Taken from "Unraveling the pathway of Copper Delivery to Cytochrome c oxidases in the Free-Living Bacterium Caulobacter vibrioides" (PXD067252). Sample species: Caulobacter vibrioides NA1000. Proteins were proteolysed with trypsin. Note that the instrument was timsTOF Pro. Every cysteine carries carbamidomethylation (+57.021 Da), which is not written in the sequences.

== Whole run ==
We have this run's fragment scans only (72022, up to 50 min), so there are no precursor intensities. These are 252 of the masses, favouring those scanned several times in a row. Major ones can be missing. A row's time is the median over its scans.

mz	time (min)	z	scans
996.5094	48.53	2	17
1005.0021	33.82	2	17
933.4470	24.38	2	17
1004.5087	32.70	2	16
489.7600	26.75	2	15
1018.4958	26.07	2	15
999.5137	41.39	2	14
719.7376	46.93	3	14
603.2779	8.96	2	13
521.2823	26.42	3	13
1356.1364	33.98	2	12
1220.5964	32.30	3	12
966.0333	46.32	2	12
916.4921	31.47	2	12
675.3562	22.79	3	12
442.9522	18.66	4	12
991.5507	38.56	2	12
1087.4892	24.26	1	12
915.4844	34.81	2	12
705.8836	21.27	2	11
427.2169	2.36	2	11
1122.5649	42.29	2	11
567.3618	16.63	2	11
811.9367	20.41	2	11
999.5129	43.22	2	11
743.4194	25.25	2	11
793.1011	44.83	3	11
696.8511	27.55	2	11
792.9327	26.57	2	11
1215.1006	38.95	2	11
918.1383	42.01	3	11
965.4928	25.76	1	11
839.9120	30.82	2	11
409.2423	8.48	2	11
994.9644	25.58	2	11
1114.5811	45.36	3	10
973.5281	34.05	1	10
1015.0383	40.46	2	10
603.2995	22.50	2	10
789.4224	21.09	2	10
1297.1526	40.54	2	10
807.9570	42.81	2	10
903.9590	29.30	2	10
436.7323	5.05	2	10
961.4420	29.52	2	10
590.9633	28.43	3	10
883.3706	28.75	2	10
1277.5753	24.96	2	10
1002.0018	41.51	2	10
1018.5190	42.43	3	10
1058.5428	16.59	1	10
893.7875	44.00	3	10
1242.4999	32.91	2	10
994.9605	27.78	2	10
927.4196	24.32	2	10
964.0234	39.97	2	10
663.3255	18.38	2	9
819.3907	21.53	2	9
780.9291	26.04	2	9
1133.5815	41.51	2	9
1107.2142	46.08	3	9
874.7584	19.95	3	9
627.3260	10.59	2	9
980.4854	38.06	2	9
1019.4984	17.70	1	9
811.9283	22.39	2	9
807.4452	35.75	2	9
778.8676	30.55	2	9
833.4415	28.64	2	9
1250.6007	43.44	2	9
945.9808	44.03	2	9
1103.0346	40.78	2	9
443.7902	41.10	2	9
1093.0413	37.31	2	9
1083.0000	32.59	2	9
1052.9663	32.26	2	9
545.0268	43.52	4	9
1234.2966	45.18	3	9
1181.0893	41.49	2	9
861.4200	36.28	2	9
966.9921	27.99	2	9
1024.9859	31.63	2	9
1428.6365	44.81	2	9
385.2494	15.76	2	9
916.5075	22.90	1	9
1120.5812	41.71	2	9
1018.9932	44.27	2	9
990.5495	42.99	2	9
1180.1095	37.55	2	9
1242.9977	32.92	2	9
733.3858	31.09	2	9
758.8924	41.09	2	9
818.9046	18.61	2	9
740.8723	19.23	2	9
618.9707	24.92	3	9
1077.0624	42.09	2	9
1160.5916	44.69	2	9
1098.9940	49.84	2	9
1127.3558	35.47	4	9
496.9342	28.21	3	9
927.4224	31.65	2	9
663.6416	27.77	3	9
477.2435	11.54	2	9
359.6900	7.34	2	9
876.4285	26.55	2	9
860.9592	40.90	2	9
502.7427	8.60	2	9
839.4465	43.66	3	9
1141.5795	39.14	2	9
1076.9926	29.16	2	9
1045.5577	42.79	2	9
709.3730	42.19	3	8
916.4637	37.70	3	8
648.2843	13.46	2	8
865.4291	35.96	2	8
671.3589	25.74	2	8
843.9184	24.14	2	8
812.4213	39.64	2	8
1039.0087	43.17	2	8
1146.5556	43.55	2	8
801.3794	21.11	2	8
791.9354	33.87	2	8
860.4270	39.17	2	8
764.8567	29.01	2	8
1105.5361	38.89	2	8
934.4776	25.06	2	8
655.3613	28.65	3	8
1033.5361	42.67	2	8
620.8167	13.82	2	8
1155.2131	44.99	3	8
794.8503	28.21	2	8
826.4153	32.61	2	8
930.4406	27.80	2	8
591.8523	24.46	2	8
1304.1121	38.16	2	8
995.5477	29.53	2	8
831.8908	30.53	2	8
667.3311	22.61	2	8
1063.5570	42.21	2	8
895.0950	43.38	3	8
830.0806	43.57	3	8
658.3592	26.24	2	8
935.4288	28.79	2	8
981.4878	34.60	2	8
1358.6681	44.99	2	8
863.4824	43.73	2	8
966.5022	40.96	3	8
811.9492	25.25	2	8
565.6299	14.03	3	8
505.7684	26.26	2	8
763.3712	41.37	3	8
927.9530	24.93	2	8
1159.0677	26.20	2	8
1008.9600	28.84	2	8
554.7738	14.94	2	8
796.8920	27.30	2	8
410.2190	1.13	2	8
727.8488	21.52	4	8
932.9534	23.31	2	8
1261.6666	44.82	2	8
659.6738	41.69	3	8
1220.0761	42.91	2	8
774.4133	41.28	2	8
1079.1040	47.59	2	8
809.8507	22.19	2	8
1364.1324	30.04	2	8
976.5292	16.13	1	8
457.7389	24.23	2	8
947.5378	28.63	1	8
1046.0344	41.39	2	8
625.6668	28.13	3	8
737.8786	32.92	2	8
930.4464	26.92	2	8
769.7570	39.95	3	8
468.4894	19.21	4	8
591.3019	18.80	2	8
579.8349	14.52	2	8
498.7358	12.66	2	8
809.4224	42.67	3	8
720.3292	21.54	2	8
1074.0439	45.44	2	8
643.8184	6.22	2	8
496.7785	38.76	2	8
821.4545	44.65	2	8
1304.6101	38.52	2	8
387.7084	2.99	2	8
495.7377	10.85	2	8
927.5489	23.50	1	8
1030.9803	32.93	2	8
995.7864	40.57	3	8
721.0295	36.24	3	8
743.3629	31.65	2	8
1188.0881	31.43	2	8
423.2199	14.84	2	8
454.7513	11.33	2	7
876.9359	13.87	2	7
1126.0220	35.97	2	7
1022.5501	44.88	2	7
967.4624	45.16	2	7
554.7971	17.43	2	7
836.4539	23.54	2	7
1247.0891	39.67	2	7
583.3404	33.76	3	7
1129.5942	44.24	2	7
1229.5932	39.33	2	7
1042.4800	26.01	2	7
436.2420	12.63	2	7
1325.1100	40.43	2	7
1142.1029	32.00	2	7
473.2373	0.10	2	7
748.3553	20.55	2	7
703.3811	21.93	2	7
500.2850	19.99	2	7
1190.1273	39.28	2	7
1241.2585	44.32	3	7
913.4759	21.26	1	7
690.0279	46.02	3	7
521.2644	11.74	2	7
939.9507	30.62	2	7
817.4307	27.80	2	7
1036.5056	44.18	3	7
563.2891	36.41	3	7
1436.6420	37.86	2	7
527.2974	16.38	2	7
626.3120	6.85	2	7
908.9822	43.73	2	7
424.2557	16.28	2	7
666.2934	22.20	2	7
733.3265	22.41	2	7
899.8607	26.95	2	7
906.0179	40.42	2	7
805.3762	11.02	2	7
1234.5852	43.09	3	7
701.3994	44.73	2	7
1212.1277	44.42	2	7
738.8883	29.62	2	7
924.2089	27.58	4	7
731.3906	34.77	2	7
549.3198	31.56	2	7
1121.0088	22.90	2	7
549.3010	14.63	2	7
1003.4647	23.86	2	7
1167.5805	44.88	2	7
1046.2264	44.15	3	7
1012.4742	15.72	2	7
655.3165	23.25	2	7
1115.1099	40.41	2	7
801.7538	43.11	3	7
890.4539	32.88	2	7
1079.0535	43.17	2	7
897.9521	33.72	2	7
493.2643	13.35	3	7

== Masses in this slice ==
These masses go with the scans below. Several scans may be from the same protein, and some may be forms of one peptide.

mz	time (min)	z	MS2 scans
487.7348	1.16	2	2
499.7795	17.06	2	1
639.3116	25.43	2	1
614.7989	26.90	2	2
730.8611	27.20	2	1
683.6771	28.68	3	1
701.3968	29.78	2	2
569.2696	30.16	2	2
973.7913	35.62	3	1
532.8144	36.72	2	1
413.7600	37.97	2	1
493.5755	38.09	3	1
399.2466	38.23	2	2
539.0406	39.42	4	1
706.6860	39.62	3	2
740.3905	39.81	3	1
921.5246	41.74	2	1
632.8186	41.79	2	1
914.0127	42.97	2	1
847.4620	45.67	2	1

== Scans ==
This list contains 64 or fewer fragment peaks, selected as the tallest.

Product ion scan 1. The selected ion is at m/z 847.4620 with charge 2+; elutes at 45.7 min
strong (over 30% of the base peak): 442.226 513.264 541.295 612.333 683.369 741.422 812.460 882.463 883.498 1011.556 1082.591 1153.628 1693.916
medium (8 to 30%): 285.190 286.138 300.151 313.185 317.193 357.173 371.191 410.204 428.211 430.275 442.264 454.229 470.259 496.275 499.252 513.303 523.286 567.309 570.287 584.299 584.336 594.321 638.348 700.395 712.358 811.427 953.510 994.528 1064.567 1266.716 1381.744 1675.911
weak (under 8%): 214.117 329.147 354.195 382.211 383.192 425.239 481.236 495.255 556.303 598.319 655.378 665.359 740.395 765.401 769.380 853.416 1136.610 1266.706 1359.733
Assignment: AAAVDLAAQAAET(-h2o)VLAAR
Chance of being right: 0.65
Other contenders: AAAVDLAAQAAE(-h2o)TVLAAR (0.25)
From: ATP synthase subunit b (atpF, Q9AB66)
Annotation (top candidate): 214.117 b3, 285.190 a4, 286.138 int(AVD), 313.185 b4, 317.193 y3, 357.173 int(AAVD), 371.191 int(DLAA), 383.192 int(AET(-h2o)V), 410.204 b5-18, 425.239 int(ET(-h2o)VL), 428.211 b5, 430.275 y4, 513.303 a6, 523.286 b6-18, 541.295 b6, 584.336 a7, 594.321 b7-18, 612.333 b7, 655.378 a8, 665.359 b8-18, 683.369 b8, 741.422 y7, 811.427 b9, 812.460 y8, 882.463 b10, 883.498 y9, 953.510 b11, 994.528 y10-17, 1011.556 y10, 1082.591 y11, 1136.610 y12-17, 1153.628 y12, 1266.716 y13, 1359.733 b15-18, 1381.744 y14, 1693.916 precursor

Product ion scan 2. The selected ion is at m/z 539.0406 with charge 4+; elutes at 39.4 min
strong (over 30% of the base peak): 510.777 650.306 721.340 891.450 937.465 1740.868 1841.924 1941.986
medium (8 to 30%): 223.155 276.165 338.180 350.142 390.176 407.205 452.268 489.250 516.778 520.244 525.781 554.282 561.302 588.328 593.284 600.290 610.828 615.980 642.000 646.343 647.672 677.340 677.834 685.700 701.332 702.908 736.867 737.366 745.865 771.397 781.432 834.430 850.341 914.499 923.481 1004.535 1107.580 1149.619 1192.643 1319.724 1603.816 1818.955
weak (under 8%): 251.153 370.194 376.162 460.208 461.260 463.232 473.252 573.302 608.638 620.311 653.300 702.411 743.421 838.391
Assignment: VIVTHLHPDHIGLAGWMTR
Chance of being right: 0.99
From: Zinc metallohydrolase, glyoxalase II family (CCNA_00399, A0A0H3C3I8)
Annotation: 276.165 y2, 338.180 int(VTH), 390.176 y3-17, 407.205 y3, 463.232 int(LHPD), 593.284 y4, 620.311 y11-17^2, 647.672 y17^3, 650.306 y5, 677.340 y12^2, 721.340 y6, 736.867 y13-18^2, 737.366 y13-17^2, 743.421 b14-18^2, 745.865 y13^2, 834.430 y7, 891.450 y8, 1004.535 y9, 1149.619 b10, 1319.724 b12, 1603.816 y14, 1740.868 y15, 1841.924 y16

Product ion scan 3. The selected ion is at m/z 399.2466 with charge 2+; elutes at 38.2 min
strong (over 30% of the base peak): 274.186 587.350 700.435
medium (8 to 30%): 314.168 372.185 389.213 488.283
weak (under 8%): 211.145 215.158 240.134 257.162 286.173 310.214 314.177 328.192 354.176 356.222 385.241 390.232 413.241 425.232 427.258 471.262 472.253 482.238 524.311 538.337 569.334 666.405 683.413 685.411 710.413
Assignment: PLVVDVR
Chance of being right: 0.99
From: Short chain dehydrogenase (CCNA_00405, A0A0H3C4I2)
Annotation: 211.145 b2, 257.162 y2-17, 274.186 y2, 310.214 b3, 372.185 y3-17, 389.213 y3, 413.241 int(VVDV), 427.258 int(LVVD), 471.262 y4-17, 488.283 y4, 524.311 b5, 569.334 y5-18, 587.350 y5, 683.413 y6-17, 700.435 y6

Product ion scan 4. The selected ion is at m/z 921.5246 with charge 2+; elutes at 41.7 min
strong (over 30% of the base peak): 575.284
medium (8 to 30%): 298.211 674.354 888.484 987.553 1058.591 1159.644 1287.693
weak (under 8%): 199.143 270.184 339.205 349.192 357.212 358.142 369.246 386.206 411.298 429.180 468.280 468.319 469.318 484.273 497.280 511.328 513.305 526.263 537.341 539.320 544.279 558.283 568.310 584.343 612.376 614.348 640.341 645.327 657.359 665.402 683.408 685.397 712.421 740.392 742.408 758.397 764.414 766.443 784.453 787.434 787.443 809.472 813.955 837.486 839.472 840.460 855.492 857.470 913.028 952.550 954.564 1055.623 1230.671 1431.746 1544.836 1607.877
Assignment: VVVIGSGATAVTLVPEMAK
Chance of being right: 0.99
From: Cyclohexanone monooxygenase (CCNA_02652, A0A0H3CB53)
Annotation: 199.143 b2, 298.211 b3, 349.192 y3, 357.212 int(VIGS), 358.142 int(PEM), 411.298 b4, 429.180 int(PEMA), 468.319 b5, 537.341 b6-18, 575.284 y5, 612.376 b7, 665.402 b8-18, 674.354 y6, 683.408 b8, 764.414 y16-17^2, 766.443 b9-18, 784.453 b9, 787.443 y7, 813.955 y17-17^2, 837.486 b10-18, 855.492 b10, 888.484 y8, 913.028 precursor-17^2, 954.564 b11, 987.553 y9, 1055.623 b12, 1058.591 y10, 1159.644 y11, 1230.671 y12, 1287.693 y13, 1431.746 y15, 1544.836 y16

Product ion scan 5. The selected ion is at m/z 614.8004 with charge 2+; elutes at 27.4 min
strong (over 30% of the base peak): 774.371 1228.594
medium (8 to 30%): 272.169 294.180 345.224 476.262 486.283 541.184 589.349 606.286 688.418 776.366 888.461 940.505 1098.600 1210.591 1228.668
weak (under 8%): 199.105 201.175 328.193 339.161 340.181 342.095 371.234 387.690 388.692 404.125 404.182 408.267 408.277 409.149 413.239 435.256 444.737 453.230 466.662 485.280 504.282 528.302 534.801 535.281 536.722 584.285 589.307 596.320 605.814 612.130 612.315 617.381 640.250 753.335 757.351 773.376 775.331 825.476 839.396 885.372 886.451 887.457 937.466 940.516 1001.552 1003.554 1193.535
Assignment: CQDHVLMLGR
Chance of being right: 0.99
From: Hypoxia transcriptional regulator FixK (fixK, A0A0H3C6K6)
Annotation: 345.224 y3, 404.125 b3, 413.239 y7^2, 476.262 y4, 541.184 b4, 589.349 y5, 606.286 precursor-17^2, 640.250 b5, 688.418 y6, 753.335 b6, 825.476 y7, 940.505 y8, 1228.594 precursor

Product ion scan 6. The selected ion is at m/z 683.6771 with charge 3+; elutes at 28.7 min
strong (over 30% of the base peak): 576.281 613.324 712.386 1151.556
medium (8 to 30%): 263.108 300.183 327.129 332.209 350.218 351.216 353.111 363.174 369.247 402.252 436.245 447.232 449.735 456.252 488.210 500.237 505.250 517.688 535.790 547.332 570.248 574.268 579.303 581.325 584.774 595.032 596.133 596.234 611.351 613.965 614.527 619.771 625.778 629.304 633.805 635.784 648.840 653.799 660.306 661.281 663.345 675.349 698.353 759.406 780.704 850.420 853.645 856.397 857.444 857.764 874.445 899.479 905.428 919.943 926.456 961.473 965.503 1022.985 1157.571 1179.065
Assignment: IVHPQHWPEDLDYSGKK
Chance of being right: 0.60
Other contenders: other (0.40)
From: Cyclohexanone monooxygenase (CCNA_02652, A0A0H3CB53), if the peptide is right
Annotation: 332.209 b3-18, 350.218 b3, 363.174 int(HPQ), 449.735 b7^2, 500.237 int(HPQH), 576.281 y10^2, 712.386 b6, 1151.556 y10

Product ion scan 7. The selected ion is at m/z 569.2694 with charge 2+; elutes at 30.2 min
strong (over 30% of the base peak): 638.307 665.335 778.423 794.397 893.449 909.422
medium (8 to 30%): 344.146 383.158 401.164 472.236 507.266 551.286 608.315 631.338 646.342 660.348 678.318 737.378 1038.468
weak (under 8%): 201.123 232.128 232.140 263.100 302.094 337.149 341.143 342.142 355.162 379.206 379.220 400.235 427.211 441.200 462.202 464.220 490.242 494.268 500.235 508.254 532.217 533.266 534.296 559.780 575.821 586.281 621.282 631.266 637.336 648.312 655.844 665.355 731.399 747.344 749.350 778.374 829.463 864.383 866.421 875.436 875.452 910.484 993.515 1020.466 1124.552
Assignment: VEDGVMQFGR
Chance of being right: 0.99
From: Cyclohexanone monooxygenase (CCNA_02652, A0A0H3CB53)
Annotation: 201.123 a2, 232.140 y2, 344.146 b3, 379.206 y3, 383.158 b4-18, 401.164 b4, 490.242 y4-17, 500.235 b5, 507.266 y4, 621.282 y5-17, 638.307 y5, 737.378 y6, 794.397 y7, 909.422 y8, 1038.468 y9
Probably co-isolated: GSVDLGGGFTAR [z=2] - 472.236 b5, 494.268 y4, 586.281 b7, 608.315 y6, 665.335 y7, 778.423 y8, 893.449 y9

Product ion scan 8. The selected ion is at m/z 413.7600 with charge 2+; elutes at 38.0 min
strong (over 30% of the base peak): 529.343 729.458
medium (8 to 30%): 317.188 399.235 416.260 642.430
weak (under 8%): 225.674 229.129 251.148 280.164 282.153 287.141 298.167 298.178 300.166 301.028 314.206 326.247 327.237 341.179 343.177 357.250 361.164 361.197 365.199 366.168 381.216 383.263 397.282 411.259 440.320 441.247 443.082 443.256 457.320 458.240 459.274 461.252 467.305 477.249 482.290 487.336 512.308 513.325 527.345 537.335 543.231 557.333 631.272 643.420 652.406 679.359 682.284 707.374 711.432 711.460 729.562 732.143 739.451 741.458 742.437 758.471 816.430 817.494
Assignment: PSLIVAAR
Chance of being right: 0.99
From: UDP-2,3-diacylglucosamine pyrophosphatase LpxI (lpxI, Q9A716)
Annotation: 229.129 y2-17, 280.164 b3-18, 298.178 b3, 300.166 y3-17, 314.206 int(SLI), 317.188 y3, 383.263 a4, 397.282 int(LIVA), 399.235 y4-17, 411.259 b4, 416.260 y4, 529.343 y5, 642.430 y6, 652.406 b7, 711.460 y7-18, 729.458 y7

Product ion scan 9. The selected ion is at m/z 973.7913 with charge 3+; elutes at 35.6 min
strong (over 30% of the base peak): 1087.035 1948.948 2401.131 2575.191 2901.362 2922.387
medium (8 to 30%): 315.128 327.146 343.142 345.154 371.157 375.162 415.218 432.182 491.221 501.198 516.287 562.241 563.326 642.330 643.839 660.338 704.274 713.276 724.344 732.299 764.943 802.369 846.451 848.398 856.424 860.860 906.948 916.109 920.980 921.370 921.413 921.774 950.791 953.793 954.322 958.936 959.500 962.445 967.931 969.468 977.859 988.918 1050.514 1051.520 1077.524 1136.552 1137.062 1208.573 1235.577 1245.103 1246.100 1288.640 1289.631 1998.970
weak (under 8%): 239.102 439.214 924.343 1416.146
Assignment: ASWSSETATWTVEAEHDGKPVTLTCR
Chance of being right: 0.90
From: Cyclohexanone monooxygenase (CCNA_02652, A0A0H3CB53)
Annotation: 327.146 b3-18, 345.154 b3, 415.218 y7-17^2, 432.182 b4, 516.287 y9^2, 642.330 y11^2, 846.451 y7, 856.424 y15^2, 906.948 y16^2, 1050.514 y18^2, 1077.524 y19-17^2, 1136.552 y20^2, 1137.062 y20^2 13C, 1235.577 y22-18^2, 1416.146 y25-17^2, 1998.970 y17, 2401.131 y21, 2575.191 y23

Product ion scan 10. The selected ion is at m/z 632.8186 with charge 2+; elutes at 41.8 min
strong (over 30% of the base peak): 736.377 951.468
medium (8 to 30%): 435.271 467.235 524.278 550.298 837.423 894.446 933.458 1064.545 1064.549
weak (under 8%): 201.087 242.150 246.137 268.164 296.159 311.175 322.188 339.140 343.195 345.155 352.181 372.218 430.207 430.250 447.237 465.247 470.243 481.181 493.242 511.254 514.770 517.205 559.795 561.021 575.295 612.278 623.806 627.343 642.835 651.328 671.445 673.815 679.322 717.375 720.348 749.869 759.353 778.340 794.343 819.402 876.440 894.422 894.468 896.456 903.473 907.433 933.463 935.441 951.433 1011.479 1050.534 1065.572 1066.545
Assignment: EAIGGTWDLFR
Chance of being right: 0.99
From: Cyclohexanone monooxygenase (CCNA_02652, A0A0H3CB53)
Annotation: 201.087 b2, 242.150 int(AIG), 296.159 b3-18, 322.188 y2, 345.155 int(GTW), 435.271 y3, 467.235 y8-18^2, 511.254 b6-18, 550.298 y4, 736.377 y5, 837.423 y6, 876.440 y7-18, 894.446 y7, 933.458 y8-18, 951.468 y8, 1064.549 y9

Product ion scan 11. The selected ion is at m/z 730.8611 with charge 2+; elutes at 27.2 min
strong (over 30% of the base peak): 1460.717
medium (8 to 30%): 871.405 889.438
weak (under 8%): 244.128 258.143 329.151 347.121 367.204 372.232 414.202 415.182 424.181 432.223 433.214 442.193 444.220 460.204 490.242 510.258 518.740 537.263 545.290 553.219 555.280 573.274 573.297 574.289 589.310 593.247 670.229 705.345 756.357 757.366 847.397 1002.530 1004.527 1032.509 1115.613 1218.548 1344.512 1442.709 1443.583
Assignment: TRADAELDVPMSR
Chance of being right: 0.90
From: Hypoxia transcriptional regulator FixK (fixK, A0A0H3C6K6)
Annotation: 444.220 b4, 490.242 y4, 589.310 y5, 1460.717 precursor
Probably co-isolated: SDGSLIPSSSVGNNK [z=2] - 347.121 b4, 432.223 y4, 460.204 b5, 889.438 y9, 1115.613 y11

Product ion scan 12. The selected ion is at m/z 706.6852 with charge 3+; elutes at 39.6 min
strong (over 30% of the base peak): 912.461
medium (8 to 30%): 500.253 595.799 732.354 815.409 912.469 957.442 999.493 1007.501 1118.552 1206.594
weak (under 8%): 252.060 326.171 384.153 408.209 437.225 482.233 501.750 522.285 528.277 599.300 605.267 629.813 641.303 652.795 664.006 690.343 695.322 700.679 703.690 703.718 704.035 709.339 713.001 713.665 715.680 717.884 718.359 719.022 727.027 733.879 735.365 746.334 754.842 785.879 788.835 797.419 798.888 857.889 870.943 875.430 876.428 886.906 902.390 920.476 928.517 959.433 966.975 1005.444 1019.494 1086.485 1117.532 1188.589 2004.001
Assignment: NAENPHVLMLSPPLDMSPR
Chance of being right: 0.90
From: Short chain dehydrogenase (CCNA_00405, A0A0H3C4I2)
Annotation: 326.171 int(PLD), 408.209 y7^2, 500.253 y9^2, 605.267 y5, 700.679 precursor-18^3, 718.359 y6, 815.409 y7, 875.430 b8, 876.428 b8 13C, 912.461 y8, 966.975 y17^2, 999.493 y9, 1188.589 b11-18, 1206.594 b11, 2004.001 y18

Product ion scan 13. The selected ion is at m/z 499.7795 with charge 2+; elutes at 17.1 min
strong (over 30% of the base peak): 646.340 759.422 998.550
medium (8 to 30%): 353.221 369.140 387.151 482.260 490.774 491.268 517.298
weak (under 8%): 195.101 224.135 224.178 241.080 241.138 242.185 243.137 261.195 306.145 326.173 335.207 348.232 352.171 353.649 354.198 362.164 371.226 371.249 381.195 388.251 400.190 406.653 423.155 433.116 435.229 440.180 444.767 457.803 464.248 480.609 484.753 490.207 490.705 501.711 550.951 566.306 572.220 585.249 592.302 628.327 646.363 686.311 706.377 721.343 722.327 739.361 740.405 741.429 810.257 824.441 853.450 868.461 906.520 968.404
Assignment: (pyro)-EKLEEQIK
Chance of being right: 0.70
Other contenders: other (0.30)
From: ATP synthase subunit b (atpF, Q9AB66), if the peptide is right
Annotation: 242.185 y2-18, 335.207 b3-18, 353.221 b3, 369.140 int(EEQ-18), 371.226 y3-17, 387.151 int(EEQ), 388.251 y3, 464.248 b4-18, 482.260 b4, 490.774 precursor-18^2, 491.268 precursor-17^2, 517.298 y4, 628.327 y5-18, 646.340 y5, 721.343 b6-18, 722.327 b6-17, 739.361 b6, 759.422 y6, 998.550 precursor

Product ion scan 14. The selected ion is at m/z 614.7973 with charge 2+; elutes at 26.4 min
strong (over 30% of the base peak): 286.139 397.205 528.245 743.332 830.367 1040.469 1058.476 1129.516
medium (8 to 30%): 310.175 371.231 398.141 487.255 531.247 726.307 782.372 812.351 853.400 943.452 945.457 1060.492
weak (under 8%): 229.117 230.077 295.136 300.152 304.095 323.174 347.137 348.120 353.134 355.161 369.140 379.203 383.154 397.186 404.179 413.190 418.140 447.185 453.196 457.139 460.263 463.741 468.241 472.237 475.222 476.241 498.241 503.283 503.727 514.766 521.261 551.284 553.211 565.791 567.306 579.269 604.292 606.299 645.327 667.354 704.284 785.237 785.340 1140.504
Assignment: VADLSQSMSYK
Chance of being right: 0.99
From: Cyclohexanone monooxygenase (CCNA_02652, A0A0H3CB53)
Annotation: 229.117 int(DL), 286.139 b3, 300.152 int(ADL), 310.175 y2, 347.137 int(QSM), 397.205 y3, 468.241 b5-18, 528.245 y4, 726.307 y6-17, 743.332 y6, 812.351 y7-18, 830.367 y7, 943.452 y8, 1040.469 y9-18, 1058.476 y9, 1129.516 y10

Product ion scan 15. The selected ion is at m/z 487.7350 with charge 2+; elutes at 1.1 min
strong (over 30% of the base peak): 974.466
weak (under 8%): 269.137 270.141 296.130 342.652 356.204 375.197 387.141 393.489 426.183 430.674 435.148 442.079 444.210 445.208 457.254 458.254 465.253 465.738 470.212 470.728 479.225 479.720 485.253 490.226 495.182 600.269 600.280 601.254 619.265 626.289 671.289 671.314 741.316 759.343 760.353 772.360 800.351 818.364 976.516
Assignment: AQREDAER
Chance of being right: 0.99
From: ATP synthase subunit b (atpF, Q9AB66)
Annotation: 356.204 b3, 375.197 y3, 457.254 a4, 479.225 precursor-17^2, 485.253 b4, 490.226 y4, 600.269 b5, 601.254 y5-18, 619.265 y5, 671.314 b6, 772.360 a7, 800.351 b7, 974.466 precursor

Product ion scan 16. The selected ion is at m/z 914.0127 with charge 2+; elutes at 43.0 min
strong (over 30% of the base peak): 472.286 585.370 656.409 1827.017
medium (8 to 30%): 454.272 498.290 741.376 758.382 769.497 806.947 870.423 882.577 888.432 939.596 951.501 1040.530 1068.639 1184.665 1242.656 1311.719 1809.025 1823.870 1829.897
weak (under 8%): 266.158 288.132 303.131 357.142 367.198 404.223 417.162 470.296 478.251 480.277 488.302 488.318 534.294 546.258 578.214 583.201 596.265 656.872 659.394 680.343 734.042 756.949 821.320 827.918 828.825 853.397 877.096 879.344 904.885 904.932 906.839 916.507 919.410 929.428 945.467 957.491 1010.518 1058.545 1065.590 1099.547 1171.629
Assignment: TLTSLQDEGLIALPTVR
Chance of being right: 0.99
From: Hypoxia transcriptional regulator FixK (fixK, A0A0H3C6K6)
Annotation: 454.272 y4-18, 470.296 y9^2, 472.286 y4, 498.290 b5-18, 585.370 y5, 656.409 y6, 741.376 b7-18, 769.497 y7, 806.947 y15^2, 870.423 b8-18, 882.577 y8, 888.432 b8, 939.596 y9, 1040.530 b10-18, 1058.545 b10, 1068.639 y10, 1171.629 b11, 1242.656 b12, 1311.719 y12, 1827.017 precursor

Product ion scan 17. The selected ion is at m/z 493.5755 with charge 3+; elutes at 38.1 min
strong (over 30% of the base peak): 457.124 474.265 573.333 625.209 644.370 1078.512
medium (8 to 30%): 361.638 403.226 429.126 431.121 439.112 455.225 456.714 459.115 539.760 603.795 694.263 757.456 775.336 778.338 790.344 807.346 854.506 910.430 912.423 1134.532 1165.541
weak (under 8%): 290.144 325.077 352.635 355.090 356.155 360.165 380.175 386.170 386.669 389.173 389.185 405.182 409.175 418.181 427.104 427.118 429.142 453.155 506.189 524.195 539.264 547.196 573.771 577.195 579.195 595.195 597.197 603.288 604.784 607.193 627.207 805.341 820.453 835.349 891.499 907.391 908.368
Assignment: no reliable match

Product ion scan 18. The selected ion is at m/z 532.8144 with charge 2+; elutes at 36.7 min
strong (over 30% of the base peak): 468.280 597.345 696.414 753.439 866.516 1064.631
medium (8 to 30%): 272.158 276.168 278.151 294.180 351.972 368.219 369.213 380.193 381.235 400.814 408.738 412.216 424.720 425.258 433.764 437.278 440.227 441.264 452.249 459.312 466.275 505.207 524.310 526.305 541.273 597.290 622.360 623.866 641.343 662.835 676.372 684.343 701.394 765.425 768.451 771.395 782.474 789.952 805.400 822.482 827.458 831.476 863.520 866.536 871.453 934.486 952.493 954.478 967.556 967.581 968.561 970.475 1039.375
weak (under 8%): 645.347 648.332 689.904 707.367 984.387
Assignment: PTIGVATIHR
Chance of being right: 0.99
From: UDP-2,3-diacylglucosamine pyrophosphatase LpxI (lpxI, Q9A716)
Annotation: 272.158 int(TIG), 294.180 b3-18, 368.219 y7-18^2, 369.213 b4, 425.258 y3, 433.764 y8^2, 468.280 b5, 524.310 precursor-17^2, 526.305 y4, 597.345 y5, 622.360 b7-18, 696.414 y6, 753.439 b8, 866.516 y8, 967.556 y9

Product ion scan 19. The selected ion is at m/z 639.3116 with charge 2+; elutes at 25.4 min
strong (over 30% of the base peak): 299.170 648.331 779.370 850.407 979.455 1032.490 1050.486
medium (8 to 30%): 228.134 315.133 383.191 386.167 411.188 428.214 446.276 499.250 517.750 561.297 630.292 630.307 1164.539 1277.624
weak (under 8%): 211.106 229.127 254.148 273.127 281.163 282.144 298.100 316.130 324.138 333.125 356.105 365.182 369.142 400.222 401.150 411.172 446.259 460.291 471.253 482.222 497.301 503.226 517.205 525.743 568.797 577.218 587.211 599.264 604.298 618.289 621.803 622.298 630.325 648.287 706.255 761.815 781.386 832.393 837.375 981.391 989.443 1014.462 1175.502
Assignment: INAEAMSDATVR
Chance of being right: 0.99
From: Hypoxia transcriptional regulator FixK (fixK, A0A0H3C6K6)
Annotation: 211.106 b2-17, 228.134 b2, 281.163 b3-18, 282.144 b3-17, 299.170 b3, 386.167 int(NAEA), 411.188 b4-17, 428.214 b4, 446.276 y4, 471.253 a5, 482.222 b5-17, 499.250 b5, 525.743 y10^2, 561.297 y5, 630.292 b6, 630.307 precursor-18^2, 630.325 y6-18, 648.331 y6, 779.370 y7, 832.393 y8-18, 850.407 y8, 979.455 y9, 1032.490 y10-18, 1050.486 y10, 1164.539 y11

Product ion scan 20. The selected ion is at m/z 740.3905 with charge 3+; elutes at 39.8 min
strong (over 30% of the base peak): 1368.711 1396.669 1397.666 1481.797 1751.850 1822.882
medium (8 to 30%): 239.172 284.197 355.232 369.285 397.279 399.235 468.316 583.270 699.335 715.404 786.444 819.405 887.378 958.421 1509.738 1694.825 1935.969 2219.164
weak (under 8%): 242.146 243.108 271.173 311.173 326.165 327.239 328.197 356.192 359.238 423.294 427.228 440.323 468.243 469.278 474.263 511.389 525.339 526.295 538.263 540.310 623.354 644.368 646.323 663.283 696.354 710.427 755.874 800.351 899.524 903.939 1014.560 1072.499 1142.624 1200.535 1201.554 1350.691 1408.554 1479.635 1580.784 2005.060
Assignment: LGLIAGGGALPVELASHCEAAGR
Chance of being right: 0.99
From: UDP-2,3-diacylglucosamine pyrophosphatase LpxI (lpxI, Q9A716)
Annotation: 243.108 int(AGGG), 284.197 b3, 355.232 int(GLIA), 369.285 a4, 397.279 b4, 440.323 a5, 468.316 b5, 525.339 b6, 663.283 y6, 710.427 b9, 800.351 y7, 819.405 y16^2, 887.378 y8, 958.421 y9, 1200.535 y11, 1396.669 y13, 1397.666 y13 13C, 1509.738 y14, 1580.784 y15, 1694.825 y17, 1751.850 y18, 1822.882 y19, 1935.969 y20, 2219.164 precursor

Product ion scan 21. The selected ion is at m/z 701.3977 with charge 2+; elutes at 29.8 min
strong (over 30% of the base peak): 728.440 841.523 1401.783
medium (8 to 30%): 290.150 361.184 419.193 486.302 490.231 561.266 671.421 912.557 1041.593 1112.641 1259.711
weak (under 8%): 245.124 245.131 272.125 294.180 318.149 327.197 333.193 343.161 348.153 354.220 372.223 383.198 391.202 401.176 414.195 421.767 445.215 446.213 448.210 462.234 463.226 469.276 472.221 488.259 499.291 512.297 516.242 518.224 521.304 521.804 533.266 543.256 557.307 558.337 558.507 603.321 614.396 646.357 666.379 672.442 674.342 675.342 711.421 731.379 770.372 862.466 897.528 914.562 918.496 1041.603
Assignment: AAFAEALGGKPITR
Chance of being right: 0.99
From: Zinc metallohydrolase, glyoxalase II family (CCNA_00399, A0A0H3C3I8)
Annotation: 272.125 int(AEA), 290.150 b3, 333.193 a4, 348.153 int(FAE), 361.184 b4, 372.223 y3-17, 419.193 int(AFAE), 462.234 a5, 469.276 y4-17, 472.221 b5-18, 486.302 y4, 490.231 b5, 512.297 y10-18^2, 521.304 y10^2, 521.804 y10^2 13C, 543.256 b6-18, 561.266 b6, 614.396 y5, 646.357 a7, 671.421 y6, 674.342 b7, 711.421 y7-17, 728.440 y7, 731.379 b8, 841.523 y8, 912.557 y9, 1041.603 y10, 1112.641 y11, 1259.711 y12, 1401.783 precursor

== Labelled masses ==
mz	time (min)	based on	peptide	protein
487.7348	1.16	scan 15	AQREDAER	atpF
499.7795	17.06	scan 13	(pyro)-EKLEEQIK (uncertain)	atpF, if the peptide is right
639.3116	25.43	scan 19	INAEAMSDATVR	fixK
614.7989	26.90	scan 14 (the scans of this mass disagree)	VADLSQSMSYK	Cyclohexanone monooxygenase (A0A0H3CB53)
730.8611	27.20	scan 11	TRADAELDVPMSR	fixK
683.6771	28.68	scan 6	IVHPQHWPEDLDYSGKK (uncertain)	Cyclohexanone monooxygenase (A0A0H3CB53), if the peptide is right
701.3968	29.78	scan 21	AAFAEALGGKPITR	Zinc metallohydrolase, glyoxalase II family (A0A0H3C3I8)
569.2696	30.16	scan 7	VEDGVMQFGR	Cyclohexanone monooxygenase (A0A0H3CB53)
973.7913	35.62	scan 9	ASWSSETATWTVEAEHDGKPVTLTCR	Cyclohexanone monooxygenase (A0A0H3CB53)
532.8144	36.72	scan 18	PTIGVATIHR	lpxI
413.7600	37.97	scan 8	PSLIVAAR	lpxI
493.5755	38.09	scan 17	unknown	-
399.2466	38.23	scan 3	PLVVDVR	Short chain dehydrogenase (A0A0H3C4I2)
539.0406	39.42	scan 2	VIVTHLHPDHIGLAGWMTR	Zinc metallohydrolase, glyoxalase II family (A0A0H3C3I8)
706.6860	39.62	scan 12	NAENPHVLMLSPPLDMSPR	Short chain dehydrogenase (A0A0H3C4I2)
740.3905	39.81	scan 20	LGLIAGGGALPVELASHCEAAGR	lpxI
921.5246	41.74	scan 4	VVVIGSGATAVTLVPEMAK	Cyclohexanone monooxygenase (A0A0H3CB53)
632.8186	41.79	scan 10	EAIGGTWDLFR	Cyclohexanone monooxygenase (A0A0H3CB53)
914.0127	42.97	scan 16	TLTSLQDEGLIALPTVR	fixK
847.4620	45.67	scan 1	AAAVDLAAQAAET(-h2o)VLAAR (site uncertain)	atpF

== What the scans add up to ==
- Scans 1 and 15: 2 peptides of ATP synthase subunit b (atpF, Q9AB66). These scans cover residues 71-78 and 130-147 of its 169 residues. Scan 13 may belong here too.
- Scans 2 and 21: 2 peptides of Zinc metallohydrolase, glyoxalase II family (CCNA_00399, A0A0H3C3I8). These scans cover residues 87-119 of its 365 residues.
- Scans 3 and 12: 2 peptides of Short chain dehydrogenase (CCNA_00405, A0A0H3C4I2). These scans cover residues 65-71 and 137-155 of its 285 residues.
- Scans 4, 7, 9, 10 and 14: 5 peptides of Cyclohexanone monooxygenase (CCNA_02652, A0A0H3CB53). These scans cover residues 40-50, 108-133, 179-197, 360-370 and 472-481 of its 498 residues. Scan 6 may belong here too.
- Scans 5, 11, 16 and 19: 4 peptides of Hypoxia transcriptional regulator FixK (fixK, A0A0H3C6K6). These scans cover residues 86-97, 129-138, 156-168 and 185-201 of its 216 residues.
- Scans 8, 18 and 20: 3 peptides of UDP-2,3-diacylglucosamine pyrophosphatase LpxI (lpxI, Q9A716). These scans cover residues 4-26, 94-101 and 227-236 of its 280 residues.